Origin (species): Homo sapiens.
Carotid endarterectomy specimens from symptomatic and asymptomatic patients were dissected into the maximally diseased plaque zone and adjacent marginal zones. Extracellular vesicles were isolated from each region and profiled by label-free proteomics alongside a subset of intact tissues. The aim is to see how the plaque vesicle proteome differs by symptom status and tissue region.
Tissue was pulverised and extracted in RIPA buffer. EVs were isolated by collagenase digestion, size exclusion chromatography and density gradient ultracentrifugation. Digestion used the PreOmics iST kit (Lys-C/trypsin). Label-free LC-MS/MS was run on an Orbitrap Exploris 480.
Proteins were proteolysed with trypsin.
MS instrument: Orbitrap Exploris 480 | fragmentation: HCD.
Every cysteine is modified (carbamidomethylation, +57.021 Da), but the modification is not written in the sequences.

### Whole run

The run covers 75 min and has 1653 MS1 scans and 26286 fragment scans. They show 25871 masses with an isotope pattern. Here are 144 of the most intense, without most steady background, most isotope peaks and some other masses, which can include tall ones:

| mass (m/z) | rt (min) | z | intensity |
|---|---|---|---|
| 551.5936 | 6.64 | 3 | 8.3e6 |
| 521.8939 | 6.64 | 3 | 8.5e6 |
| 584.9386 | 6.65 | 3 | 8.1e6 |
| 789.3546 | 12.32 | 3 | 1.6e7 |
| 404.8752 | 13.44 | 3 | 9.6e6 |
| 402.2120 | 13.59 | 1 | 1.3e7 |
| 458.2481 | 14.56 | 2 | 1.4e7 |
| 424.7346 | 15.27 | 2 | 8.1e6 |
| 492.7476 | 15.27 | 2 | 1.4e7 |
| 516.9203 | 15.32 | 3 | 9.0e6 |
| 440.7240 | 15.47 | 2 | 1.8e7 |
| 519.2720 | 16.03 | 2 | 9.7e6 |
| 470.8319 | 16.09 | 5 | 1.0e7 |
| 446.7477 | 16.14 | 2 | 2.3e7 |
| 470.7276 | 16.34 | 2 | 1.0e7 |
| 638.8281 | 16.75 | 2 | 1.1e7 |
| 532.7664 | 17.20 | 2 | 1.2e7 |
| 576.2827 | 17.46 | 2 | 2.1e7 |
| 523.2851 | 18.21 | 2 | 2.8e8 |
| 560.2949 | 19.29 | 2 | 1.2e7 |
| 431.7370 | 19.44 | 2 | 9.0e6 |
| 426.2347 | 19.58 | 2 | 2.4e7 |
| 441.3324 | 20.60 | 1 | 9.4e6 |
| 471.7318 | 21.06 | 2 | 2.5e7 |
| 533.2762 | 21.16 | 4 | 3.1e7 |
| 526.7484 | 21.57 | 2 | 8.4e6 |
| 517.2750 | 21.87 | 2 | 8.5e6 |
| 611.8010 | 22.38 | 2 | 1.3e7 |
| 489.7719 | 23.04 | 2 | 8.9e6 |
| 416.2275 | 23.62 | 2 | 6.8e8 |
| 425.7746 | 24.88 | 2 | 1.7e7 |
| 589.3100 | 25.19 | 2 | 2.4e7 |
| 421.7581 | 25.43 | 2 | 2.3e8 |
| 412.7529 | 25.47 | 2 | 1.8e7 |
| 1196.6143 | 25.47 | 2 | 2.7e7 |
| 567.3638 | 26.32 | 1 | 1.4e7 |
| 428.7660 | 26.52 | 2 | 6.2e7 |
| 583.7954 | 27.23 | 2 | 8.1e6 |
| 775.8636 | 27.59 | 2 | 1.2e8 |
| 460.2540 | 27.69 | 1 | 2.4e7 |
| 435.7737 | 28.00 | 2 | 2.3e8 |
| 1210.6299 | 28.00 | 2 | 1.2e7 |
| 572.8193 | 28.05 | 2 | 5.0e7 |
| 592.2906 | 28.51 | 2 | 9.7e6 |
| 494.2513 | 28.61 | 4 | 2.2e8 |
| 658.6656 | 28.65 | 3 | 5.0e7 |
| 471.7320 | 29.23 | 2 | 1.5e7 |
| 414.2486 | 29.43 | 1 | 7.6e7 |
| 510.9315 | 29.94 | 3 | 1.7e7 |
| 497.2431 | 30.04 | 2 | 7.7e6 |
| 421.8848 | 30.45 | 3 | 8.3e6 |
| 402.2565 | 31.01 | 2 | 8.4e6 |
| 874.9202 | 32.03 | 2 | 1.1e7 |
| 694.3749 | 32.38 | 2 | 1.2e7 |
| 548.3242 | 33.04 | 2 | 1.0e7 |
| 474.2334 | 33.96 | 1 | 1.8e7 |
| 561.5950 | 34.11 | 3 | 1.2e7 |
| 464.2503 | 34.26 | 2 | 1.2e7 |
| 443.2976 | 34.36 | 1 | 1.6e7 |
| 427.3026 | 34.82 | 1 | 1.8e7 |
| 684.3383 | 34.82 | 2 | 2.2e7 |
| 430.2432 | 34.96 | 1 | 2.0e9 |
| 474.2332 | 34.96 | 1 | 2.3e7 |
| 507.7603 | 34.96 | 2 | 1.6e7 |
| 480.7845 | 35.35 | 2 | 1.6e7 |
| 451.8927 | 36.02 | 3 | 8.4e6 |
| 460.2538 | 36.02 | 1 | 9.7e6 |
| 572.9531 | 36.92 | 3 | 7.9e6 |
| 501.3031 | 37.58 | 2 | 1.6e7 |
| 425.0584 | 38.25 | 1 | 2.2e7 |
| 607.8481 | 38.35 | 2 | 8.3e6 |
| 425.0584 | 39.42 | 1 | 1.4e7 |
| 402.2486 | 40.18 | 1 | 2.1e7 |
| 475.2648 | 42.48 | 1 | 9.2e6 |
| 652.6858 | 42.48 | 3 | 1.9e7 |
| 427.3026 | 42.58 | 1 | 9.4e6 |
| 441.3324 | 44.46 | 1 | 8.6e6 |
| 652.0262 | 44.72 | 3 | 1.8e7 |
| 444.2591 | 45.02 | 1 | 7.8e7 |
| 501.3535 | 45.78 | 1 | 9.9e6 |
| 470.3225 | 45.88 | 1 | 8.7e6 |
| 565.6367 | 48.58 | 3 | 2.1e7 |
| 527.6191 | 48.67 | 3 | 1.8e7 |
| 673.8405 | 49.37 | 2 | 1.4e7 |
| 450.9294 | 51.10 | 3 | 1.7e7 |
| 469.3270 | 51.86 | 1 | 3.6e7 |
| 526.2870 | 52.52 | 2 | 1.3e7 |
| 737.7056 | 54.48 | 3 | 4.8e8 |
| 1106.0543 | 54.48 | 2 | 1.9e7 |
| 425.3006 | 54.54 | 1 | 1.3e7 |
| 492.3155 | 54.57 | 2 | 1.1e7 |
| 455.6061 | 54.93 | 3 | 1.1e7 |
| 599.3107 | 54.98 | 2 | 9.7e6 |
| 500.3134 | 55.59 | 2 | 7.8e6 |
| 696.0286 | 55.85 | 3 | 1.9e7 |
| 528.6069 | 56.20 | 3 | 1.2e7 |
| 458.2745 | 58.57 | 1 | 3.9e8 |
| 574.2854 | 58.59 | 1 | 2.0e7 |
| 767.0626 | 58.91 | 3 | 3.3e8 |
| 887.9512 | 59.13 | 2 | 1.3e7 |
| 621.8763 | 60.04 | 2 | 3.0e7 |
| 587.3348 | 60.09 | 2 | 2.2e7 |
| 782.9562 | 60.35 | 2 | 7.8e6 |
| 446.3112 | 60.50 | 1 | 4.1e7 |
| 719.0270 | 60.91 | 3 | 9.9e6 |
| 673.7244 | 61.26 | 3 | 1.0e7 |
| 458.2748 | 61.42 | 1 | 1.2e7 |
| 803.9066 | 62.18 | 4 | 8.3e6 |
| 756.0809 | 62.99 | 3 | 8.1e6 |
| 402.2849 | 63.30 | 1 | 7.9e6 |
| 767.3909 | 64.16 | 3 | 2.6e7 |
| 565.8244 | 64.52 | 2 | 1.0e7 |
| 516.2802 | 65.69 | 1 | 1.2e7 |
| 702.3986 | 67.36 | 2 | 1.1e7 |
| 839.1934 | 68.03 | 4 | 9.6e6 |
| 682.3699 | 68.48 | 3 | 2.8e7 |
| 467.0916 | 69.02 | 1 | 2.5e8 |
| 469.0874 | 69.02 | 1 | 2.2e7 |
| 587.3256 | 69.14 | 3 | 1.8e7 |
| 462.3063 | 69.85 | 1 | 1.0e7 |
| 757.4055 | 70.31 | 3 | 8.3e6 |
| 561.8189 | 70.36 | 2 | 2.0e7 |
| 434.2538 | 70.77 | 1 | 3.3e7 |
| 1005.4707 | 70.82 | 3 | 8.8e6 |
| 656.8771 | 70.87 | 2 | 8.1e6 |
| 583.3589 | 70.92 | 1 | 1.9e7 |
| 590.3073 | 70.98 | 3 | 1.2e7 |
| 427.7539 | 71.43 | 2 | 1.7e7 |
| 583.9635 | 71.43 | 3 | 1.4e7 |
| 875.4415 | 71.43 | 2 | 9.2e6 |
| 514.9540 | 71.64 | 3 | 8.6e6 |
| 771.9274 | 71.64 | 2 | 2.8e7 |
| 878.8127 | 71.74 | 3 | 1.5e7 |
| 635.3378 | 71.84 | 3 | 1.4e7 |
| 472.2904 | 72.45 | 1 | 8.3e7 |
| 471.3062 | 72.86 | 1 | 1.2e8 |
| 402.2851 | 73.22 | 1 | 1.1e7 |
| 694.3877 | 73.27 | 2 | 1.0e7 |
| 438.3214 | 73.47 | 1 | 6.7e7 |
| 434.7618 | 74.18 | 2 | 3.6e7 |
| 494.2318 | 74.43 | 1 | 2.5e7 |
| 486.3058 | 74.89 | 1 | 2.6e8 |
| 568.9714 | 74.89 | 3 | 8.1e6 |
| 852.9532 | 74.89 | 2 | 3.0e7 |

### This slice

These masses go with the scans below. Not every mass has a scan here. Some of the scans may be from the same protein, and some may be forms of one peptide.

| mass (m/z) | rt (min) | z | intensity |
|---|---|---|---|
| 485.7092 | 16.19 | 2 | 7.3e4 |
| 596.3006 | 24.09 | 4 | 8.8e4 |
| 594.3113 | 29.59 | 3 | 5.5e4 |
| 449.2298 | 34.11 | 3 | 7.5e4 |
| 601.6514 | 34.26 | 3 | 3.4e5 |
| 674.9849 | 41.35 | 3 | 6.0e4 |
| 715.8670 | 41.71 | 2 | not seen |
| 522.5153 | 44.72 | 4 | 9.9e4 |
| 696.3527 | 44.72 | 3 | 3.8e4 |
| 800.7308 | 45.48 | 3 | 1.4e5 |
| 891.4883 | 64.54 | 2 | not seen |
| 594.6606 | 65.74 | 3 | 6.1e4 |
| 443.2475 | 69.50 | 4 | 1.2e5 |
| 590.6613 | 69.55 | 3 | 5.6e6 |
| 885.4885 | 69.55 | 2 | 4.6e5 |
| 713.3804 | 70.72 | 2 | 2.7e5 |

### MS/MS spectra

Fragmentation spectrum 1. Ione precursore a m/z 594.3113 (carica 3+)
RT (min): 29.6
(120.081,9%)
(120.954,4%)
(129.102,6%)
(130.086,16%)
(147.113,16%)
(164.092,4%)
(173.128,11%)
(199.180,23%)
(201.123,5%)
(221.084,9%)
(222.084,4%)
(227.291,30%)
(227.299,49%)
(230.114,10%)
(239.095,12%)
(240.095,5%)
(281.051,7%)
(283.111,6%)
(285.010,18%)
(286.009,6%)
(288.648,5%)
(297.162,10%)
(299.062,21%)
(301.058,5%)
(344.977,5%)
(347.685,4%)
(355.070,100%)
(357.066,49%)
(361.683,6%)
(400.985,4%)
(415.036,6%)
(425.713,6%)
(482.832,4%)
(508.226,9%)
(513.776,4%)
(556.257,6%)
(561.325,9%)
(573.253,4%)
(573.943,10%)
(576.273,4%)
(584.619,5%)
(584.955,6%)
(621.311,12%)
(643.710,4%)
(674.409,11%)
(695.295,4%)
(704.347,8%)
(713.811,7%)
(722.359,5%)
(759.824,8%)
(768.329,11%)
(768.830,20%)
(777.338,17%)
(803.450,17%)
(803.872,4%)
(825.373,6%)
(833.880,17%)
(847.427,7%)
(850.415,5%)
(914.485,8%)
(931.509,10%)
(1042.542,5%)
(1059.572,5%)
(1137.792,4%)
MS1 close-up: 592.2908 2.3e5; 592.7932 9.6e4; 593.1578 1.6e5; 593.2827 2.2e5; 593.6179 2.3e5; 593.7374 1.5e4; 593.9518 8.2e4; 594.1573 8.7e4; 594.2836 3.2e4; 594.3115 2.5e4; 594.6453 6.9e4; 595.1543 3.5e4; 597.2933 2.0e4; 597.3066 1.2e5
Candidates:
- GQHGQITQQELDTVVK (almost certain)
Fragment assignments: 147.113 y1 | 173.128 y3^2 | 561.325 y5 | 674.409 y6 | 803.450 y7 | 931.509 y8 | 1059.572 y9 | 508.226 b5 | 621.311 b6 | 722.359 b7 | 361.683 b7^2 | 850.415 b8 | 425.713 b8^2 | 129.102 y1-18 | 130.086 y1-17 | 914.485 y8-17 | 1042.542 y9-17 | 704.347 b7-18

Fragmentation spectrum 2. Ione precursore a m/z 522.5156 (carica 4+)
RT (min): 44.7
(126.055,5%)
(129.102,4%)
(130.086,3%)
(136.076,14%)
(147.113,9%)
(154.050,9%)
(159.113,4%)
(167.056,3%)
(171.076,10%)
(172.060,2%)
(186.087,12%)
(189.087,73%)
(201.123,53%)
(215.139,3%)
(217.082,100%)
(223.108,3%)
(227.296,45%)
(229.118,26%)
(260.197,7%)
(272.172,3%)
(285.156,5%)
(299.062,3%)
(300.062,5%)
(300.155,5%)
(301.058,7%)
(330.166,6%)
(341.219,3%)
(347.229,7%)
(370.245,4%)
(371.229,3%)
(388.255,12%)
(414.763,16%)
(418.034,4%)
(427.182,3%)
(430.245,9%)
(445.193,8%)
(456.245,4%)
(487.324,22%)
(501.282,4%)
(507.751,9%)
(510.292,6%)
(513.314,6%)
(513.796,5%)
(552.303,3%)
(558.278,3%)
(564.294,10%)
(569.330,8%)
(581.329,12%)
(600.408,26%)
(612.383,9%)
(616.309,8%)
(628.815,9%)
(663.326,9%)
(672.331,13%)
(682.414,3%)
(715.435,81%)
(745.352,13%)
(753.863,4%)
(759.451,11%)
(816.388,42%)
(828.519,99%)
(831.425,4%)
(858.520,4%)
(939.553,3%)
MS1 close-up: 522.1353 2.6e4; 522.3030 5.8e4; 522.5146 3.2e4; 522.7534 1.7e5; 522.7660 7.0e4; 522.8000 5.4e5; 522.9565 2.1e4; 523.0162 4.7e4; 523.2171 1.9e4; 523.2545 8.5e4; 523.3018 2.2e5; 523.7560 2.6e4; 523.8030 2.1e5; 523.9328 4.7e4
Candidates:
- ERIDTRNELESYAYSLK (highly likely)
Fragment assignments: 147.113 y1 | 260.197 y2 | 347.229 y3 | 510.292 y4 | 581.329 y5 | 831.425 y7 | 507.751 b8^2 | 564.294 b9^2 | 628.815 b10^2 | 672.331 b11^2 | 753.863 b12^2 | 129.102 y1-18 | 130.086 y1-17 | 663.326 b11-18^2 | 745.352 b12-17^2 | 136.076 immonium Y
Looks chimeric with: SEIDLVQIK, 2+, precursor 522.80. Ions: 217.082 b2 | 330.166 b3 | 388.255 y3 | 445.193 b4 | 487.324 y4 | 558.278 b5 | 600.408 y5 | 715.435 y6 | 828.519 y7

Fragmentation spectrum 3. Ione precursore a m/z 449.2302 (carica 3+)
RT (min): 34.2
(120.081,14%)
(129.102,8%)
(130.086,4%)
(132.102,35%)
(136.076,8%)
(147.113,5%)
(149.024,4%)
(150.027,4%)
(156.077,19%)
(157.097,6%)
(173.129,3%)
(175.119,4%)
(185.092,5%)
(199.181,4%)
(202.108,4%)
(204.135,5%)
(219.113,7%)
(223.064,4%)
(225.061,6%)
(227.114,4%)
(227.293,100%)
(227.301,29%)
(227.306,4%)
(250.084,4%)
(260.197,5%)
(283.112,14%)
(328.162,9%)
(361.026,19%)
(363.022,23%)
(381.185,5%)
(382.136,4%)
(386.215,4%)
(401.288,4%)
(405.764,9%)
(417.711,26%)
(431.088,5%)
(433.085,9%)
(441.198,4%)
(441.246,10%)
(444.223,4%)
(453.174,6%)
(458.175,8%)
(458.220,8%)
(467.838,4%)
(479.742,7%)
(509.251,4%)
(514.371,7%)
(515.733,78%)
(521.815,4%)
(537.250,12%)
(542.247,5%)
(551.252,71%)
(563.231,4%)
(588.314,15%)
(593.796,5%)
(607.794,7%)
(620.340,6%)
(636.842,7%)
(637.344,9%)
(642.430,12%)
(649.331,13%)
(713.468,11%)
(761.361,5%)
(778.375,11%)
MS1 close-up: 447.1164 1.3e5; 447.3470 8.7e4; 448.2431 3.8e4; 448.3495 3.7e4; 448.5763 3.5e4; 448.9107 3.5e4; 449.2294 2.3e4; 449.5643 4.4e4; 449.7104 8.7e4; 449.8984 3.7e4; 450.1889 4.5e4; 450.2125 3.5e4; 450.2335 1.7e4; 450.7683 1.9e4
Candidates:
- YRTIDEHDAII (almost certain)
Fragment assignments: 132.102 y1 | 649.331 b5 | 778.375 b6 | 458.220 b7^2 | 515.733 b8^2 | 551.252 b9^2 | 607.794 b10^2 | 202.108 b3-18^2 | 542.247 b9-18^2 | 382.136 internal DEH | 453.174 internal EHDA | 136.076 immonium Y

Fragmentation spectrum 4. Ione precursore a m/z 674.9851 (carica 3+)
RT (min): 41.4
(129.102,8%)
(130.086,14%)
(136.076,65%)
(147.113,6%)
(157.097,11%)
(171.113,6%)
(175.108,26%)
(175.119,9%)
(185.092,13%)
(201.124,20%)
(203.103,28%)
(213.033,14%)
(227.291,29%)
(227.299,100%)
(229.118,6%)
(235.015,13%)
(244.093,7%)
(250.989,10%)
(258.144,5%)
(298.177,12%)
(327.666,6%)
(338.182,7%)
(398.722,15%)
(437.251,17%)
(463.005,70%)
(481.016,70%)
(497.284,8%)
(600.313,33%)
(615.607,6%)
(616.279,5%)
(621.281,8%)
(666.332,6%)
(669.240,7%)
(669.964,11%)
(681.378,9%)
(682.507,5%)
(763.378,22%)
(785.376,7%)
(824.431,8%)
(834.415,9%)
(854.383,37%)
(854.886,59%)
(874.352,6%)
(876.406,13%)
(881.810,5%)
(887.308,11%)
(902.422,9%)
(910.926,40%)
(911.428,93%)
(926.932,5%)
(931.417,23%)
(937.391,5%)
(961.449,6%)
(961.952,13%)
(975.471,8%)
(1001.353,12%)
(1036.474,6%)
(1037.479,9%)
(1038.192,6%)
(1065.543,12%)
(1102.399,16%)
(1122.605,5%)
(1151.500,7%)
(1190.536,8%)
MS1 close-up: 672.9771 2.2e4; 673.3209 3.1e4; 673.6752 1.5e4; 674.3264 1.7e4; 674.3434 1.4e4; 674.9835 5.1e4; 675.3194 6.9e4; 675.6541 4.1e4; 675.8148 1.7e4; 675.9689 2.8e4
Candidates:
- TTIGDREVDSDAYYVYR (almost certain)
Fragment assignments: 175.119 y1 | 338.182 y2 | 437.251 y3 | 600.313 y4 | 763.378 y5 | 834.415 y6 | 1036.474 y8 | 1151.500 y9 | 854.383 y14^2 | 910.926 y15^2 | 961.449 y16^2 | 203.103 b2 | 185.092 b2-18 | 298.177 b3-18 | 175.108 a2 | 136.076 immonium Y | 854.886 y14^2 M+1 | 961.952 y16^2 M+1

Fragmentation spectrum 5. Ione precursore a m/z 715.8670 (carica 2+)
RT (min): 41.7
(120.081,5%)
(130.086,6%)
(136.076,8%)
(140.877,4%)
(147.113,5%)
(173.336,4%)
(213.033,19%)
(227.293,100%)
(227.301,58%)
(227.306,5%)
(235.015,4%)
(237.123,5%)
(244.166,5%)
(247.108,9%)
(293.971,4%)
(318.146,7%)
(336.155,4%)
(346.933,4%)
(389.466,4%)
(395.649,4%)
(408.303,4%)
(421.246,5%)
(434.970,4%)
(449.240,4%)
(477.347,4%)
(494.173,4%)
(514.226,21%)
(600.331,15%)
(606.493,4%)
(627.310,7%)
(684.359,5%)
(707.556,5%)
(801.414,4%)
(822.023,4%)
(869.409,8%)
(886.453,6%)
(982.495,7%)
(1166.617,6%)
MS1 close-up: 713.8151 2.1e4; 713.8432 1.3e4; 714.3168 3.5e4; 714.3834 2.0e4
Candidates:
- YTAILNQIPSHSS (almost certain)
Fragment assignments: 514.226 y5 | 627.310 y6 | 869.409 y8 | 982.495 y9 | 1166.617 y11 | 336.155 b3 | 449.240 b4 | 247.108 b2-18 | 318.146 b3-18 | 237.123 a2 | 421.246 a4 | 136.076 immonium Y

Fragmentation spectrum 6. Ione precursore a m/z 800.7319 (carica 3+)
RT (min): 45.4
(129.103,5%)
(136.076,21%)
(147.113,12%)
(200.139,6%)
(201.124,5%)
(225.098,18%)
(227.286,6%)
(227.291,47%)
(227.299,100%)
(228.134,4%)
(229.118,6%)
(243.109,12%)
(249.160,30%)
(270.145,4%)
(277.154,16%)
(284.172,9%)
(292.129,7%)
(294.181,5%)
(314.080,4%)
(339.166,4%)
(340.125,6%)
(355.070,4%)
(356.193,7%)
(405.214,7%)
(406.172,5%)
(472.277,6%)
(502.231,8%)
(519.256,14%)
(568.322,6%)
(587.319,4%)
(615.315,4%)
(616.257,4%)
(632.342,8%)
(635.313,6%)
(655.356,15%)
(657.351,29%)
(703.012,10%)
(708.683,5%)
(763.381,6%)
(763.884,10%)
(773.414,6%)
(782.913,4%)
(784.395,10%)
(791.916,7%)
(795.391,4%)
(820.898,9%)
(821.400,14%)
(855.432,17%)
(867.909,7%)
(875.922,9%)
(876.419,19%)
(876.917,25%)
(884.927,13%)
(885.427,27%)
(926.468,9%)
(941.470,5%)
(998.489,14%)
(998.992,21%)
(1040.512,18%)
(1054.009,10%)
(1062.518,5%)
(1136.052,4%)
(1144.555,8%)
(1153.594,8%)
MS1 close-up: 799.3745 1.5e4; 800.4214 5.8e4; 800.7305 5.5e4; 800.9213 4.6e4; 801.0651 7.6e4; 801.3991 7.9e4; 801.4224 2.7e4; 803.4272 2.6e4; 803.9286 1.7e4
Candidates:
- IYQNIQDGSLDLNAAESGVQHK (almost certain)
Fragment assignments: 147.113 y1 | 284.172 y2 | 568.322 y5 | 655.356 y6 | 784.395 y7 | 855.432 y8 | 926.468 y9 | 1040.512 y10 | 1153.594 y11 | 763.381 y15^2 | 820.898 y16^2 | 884.927 y17^2 | 941.470 y18^2 | 998.489 y19^2 | 1062.518 y20^2 | 708.683 y20^3 | 277.154 b2 | 405.214 b3 | 519.256 b4 | 632.342 b5 | 129.103 y1-18 | 875.922 y17-18^2 | 876.419 y17-17^2 | 1054.009 y20-17^2 | 502.231 b4-17 | 615.315 b5-17 | 249.160 a2 | 356.193 internal QNI | 406.172 internal YQN | 136.076 immonium Y | 763.884 y15^2 M+1 | 821.400 y16^2 M+1 | 876.917 y17-17^2 M+1 | 885.427 y17^2 M+1 | 998.992 y19^2 M+1

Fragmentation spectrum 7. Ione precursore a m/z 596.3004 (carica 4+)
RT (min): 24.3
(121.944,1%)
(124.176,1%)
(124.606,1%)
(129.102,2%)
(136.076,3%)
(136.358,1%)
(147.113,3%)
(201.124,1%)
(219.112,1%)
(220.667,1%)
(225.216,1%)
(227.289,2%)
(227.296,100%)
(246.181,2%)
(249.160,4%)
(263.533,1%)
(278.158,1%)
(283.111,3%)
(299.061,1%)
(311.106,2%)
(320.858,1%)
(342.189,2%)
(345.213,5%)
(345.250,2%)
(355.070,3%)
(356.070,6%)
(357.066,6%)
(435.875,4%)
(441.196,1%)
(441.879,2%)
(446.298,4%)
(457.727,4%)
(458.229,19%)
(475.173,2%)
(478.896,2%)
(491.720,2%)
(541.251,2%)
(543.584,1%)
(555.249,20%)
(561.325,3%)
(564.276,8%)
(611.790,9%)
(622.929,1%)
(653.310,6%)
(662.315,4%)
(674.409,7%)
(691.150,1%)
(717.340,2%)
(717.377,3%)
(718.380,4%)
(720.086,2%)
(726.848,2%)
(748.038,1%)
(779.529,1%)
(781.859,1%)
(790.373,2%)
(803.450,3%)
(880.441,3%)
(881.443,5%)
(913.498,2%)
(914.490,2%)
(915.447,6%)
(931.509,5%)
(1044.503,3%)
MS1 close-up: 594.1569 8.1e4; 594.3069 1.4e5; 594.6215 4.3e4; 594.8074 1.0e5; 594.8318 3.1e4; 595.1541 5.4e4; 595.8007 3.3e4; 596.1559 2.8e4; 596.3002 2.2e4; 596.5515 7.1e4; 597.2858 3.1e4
Against scan 1, the neutral mass is about 601.26 Da heavier. Shared peaks include scan 1's y1, y5, y6, y7 and y8. Moved by the same mass, divided by the ion's charge: scan 1's b7^2 to 662.315 (b13^2 here).
Candidates:
- RGAGM(+31.99)PGQHGQITQQELDTVVK (more likely than not)
Fragment assignments: 147.113 y1 | 246.181 y2 | 345.250 y3 | 446.298 y4 | 561.325 y5 | 674.409 y6 | 803.450 y7 | 931.509 y8 | 342.189 b4 | 555.249 b11^2 | 611.790 b12^2 | 662.315 b13^2 | 441.879 b13^3 | 790.373 b15^2 | 129.102 y1-18 | 913.498 y8-18 | 914.490 y8-17 | 653.310 b13-18^2 | 717.340 b14-18^2 | 781.859 b15-17^2

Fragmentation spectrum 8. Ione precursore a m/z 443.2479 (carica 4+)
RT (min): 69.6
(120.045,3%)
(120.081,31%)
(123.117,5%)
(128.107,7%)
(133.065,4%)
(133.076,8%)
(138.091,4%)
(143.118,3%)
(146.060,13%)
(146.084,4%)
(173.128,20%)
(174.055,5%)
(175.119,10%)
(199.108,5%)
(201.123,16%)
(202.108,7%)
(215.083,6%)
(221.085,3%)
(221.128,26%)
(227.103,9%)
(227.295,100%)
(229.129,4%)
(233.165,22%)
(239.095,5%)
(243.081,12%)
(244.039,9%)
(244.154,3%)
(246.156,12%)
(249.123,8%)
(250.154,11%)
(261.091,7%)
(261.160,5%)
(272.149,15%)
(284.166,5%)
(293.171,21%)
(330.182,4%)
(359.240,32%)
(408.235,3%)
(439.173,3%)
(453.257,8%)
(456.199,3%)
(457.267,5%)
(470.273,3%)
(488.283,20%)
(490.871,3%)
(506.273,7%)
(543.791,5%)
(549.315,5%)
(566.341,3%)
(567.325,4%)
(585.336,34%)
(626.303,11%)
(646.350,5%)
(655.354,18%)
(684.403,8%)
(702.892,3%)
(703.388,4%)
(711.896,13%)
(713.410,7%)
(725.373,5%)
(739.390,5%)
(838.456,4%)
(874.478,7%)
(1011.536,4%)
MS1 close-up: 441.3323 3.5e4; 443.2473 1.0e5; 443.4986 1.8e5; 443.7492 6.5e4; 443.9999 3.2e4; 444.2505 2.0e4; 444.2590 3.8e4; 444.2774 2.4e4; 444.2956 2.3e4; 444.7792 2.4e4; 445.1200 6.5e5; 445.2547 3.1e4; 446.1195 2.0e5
Candidates:
- VTFLGLQHW(+3.99)VPELAR (highly likely)
Fragment assignments: 175.119 y1 | 246.156 y2 | 359.240 y3 | 488.283 y4 | 585.336 y5 | 293.171 y5^2 | 684.403 y6 | 874.478 y7 | 1011.536 y8 | 506.273 y8^2 | 655.354 y11^2 | 711.896 y12^2 | 201.123 b2 | 543.791 b9^2 | 229.129 y2-17 | 470.273 y4-18 | 567.325 y5-18 | 284.166 y5-18^2 | 646.350 y11-18^2 | 702.892 y12-18^2 | 703.388 y12-17^2 | 330.182 b3-18 | 173.128 a2 | 199.108 internal PE-28 | 221.128 internal TF-28 | 227.103 internal PE | 233.165 internal FL-28 | 249.123 internal TF | 261.160 internal FL | 456.199 internal QHW(+3.99) | 120.081 immonium F

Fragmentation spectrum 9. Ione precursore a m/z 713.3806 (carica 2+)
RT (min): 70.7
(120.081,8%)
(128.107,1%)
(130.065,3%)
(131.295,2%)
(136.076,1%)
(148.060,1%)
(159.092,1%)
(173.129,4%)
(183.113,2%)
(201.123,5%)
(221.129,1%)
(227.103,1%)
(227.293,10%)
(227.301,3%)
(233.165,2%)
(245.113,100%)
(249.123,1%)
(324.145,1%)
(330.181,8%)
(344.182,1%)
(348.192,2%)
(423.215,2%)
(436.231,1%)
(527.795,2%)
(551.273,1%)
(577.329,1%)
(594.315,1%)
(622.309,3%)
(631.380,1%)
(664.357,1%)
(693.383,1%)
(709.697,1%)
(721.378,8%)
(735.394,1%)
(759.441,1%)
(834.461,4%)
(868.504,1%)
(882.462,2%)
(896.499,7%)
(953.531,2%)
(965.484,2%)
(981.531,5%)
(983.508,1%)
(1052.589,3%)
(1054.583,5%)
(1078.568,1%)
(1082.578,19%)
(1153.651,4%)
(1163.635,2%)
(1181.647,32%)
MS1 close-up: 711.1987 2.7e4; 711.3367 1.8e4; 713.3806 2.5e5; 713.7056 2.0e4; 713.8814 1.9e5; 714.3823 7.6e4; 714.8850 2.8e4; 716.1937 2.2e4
Candidates:
- VTFLGLQHWVPE (almost certain)
Fragment assignments: 148.060 y1 | 245.113 y2 | 344.182 y3 | 965.484 y8 | 1078.568 y9 | 201.123 b2 | 348.192 b3 | 631.380 b6 | 759.441 b7 | 896.499 b8 | 1082.578 b9 | 1181.647 b10 | 227.103 y2-18 | 183.113 b2-18 | 330.181 b3-18 | 1163.635 b10-18 | 173.129 a2 | 868.504 a8 | 1054.583 a9 | 1153.651 a10 | 221.129 internal TF-28 | 249.123 internal TF | 324.145 internal HW | 423.215 internal HWV | 436.231 internal GLQH | 551.273 internal QHWV | 120.081 immonium F | 159.092 immonium W

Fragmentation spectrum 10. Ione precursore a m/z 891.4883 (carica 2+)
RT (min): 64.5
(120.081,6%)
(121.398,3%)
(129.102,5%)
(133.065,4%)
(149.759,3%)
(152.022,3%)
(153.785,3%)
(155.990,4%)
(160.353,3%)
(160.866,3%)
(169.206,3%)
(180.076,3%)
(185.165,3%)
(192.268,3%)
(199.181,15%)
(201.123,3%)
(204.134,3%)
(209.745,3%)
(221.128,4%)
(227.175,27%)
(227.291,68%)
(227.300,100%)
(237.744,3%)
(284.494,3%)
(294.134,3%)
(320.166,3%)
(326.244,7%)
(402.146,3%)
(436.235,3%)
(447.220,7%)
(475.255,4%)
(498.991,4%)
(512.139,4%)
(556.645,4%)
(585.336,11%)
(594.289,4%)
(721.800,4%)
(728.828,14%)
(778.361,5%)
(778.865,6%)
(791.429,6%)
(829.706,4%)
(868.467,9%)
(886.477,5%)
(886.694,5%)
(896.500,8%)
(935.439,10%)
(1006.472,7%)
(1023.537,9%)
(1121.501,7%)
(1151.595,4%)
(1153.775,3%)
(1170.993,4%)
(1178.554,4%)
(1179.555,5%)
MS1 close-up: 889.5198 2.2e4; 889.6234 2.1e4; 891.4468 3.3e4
Candidates:
- VTFLGLQHW(+15.99)VPELAR (about even)
Fragment assignments: 585.336 y5 | 886.477 y7 | 1023.537 y8 | 1151.595 y9 | 791.429 y13^2 | 201.123 b2 | 896.500 b8 | 868.467 y7-18 | 120.081 immonium F

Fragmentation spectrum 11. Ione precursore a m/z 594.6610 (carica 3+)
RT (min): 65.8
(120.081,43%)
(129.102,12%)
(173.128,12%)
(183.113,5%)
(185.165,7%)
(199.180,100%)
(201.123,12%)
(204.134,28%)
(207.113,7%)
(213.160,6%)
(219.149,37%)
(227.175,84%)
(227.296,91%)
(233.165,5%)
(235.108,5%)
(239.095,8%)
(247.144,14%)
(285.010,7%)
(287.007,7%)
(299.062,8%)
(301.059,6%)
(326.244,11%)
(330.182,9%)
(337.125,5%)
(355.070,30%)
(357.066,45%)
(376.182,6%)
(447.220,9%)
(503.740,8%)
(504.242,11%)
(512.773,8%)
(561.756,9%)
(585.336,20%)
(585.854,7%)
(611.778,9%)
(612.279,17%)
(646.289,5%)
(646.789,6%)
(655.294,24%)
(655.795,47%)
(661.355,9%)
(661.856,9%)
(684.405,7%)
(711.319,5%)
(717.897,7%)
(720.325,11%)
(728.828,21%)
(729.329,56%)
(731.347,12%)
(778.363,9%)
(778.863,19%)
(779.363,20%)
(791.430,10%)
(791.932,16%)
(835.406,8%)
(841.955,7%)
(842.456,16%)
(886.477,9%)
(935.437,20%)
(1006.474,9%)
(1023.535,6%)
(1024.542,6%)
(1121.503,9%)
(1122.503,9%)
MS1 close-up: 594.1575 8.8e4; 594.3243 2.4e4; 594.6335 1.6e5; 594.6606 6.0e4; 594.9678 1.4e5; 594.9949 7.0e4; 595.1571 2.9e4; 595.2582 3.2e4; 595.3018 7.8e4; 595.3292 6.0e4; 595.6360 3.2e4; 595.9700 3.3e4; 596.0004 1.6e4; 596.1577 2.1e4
Candidates:
- VTFLGLQHW(+15.99)VPELAR (about even)
Fragment assignments: 585.336 y5 | 684.405 y6 | 886.477 y7 | 1023.535 y8 | 661.355 y11^2 | 717.897 y12^2 | 791.430 y13^2 | 841.955 y14^2 | 201.123 b2 | 183.113 b2-18 | 330.182 b3-18 | 173.128 a2 | 120.081 immonium F | 661.856 y11^2 M+1 | 791.932 y13^2 M+1 | 1024.542 y8 M+1

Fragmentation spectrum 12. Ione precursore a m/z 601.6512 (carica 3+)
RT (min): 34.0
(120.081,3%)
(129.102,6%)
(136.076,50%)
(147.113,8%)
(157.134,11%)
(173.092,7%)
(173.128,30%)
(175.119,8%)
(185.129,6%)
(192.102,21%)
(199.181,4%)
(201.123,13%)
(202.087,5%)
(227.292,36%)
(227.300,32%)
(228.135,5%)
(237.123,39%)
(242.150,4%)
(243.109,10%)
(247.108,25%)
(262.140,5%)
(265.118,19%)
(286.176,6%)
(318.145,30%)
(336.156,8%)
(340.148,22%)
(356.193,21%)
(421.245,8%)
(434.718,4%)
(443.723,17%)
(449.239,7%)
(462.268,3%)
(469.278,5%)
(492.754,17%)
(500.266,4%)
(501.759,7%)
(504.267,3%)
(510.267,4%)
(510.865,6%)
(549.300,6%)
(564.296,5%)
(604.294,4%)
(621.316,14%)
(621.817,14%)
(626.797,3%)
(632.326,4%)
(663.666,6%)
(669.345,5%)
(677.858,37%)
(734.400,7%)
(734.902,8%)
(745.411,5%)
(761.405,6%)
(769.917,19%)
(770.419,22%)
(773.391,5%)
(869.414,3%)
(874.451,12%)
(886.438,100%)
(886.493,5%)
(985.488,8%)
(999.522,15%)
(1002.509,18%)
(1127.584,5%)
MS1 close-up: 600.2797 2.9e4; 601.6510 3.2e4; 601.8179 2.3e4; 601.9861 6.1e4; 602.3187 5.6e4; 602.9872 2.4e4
Against scan 5, this peptide measures about 372.21 Da heavier. The peaks in common include that scan's b3 and b4. Moved by the same mass: that scan's y5 to 886.438 (y8 here), y6 to 999.522 (y9 here).
Candidates:
- YTAILNQIP(+15.99)SHSSSIR (highly likely)
Fragment assignments: 175.119 y1 | 462.268 y4 | 549.300 y5 | 773.391 y7 | 886.438 y8 | 443.723 y8^2 | 999.522 y9 | 500.266 y9^2 | 1127.584 y10 | 564.296 y10^2 | 621.316 y11^2 | 677.858 y12^2 | 734.400 y13^2 | 769.917 y14^2 | 265.118 b2 | 336.156 b3 | 449.239 b4 | 869.414 y8-17 | 434.718 y8-18^2 | 669.345 y12-17^2 | 761.405 y14-17^2 | 247.108 b2-18 | 318.145 b3-18 | 237.123 a2 | 421.245 a4 | 157.134 internal AI-28 | 173.092 internal TA | 173.128 internal SI-28 | 185.129 internal AI | 201.123 internal SI | 228.135 internal LN | 242.150 internal QI | 243.109 internal NQ | 286.176 internal TAI | 356.193 internal LNQ | 469.278 internal ILNQ | 136.076 immonium Y | 621.817 y11^2 M+1 | 734.902 y13^2 M+1 | 770.419 y14^2 M+1

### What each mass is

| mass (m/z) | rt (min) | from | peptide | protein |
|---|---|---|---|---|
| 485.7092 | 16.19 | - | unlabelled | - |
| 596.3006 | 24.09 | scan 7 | RGAGM(+31.99)PGQHGQITQQELDTVVK (uncertain) | LMAN1, if the peptide is right |
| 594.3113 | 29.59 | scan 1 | GQHGQITQQELDTVVK | LMAN1 |
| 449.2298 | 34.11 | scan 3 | YRTIDEHDAII | TMEM123 |
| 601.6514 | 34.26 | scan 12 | YTAILNQIP(+15.99)SHSSSIR | COL14A1 |
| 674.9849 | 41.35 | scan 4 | TTIGDREVDSDAYYVYR | PDGFRB |
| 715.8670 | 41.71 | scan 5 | YTAILNQIPSHSS | COL14A1 |
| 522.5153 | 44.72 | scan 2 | ERIDTRNELESYAYSLK | HSPA5 |
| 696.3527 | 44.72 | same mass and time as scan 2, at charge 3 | ERIDTRNELESYAYSLK | HSPA5 |
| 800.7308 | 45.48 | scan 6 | IYQNIQDGSLDLNAAESGVQHK | RAB14 |
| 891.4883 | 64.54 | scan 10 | VTFLGLQHW(+15.99)VPELAR (only a guess) | MFGE8, if the peptide is right |
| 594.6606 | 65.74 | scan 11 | VTFLGLQHW(+15.99)VPELAR (only a guess) | MFGE8, if the peptide is right |
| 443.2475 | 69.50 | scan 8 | VTFLGLQHW(+3.99)VPELAR | MFGE8 |
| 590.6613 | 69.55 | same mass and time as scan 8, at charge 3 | VTFLGLQHW(+3.99)VPELAR | MFGE8 |
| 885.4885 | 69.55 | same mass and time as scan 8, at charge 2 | VTFLGLQHW(+3.99)VPELAR | MFGE8 |
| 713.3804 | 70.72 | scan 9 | VTFLGLQHWVPE | MFGE8 |

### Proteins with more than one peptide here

- Scans 5 and 12: 2 peptides of Collagen alpha-1(XIV) chain (COL14A1, Q05707). These scans cover residues 1635-1650 of its 1796 residues.
- Scans 8 and 9: 2 peptides of Lactadherin (MFGE8, Q08431). These scans cover residues 93-107 of its 387 residues. Scans 10 and 11 may belong here too.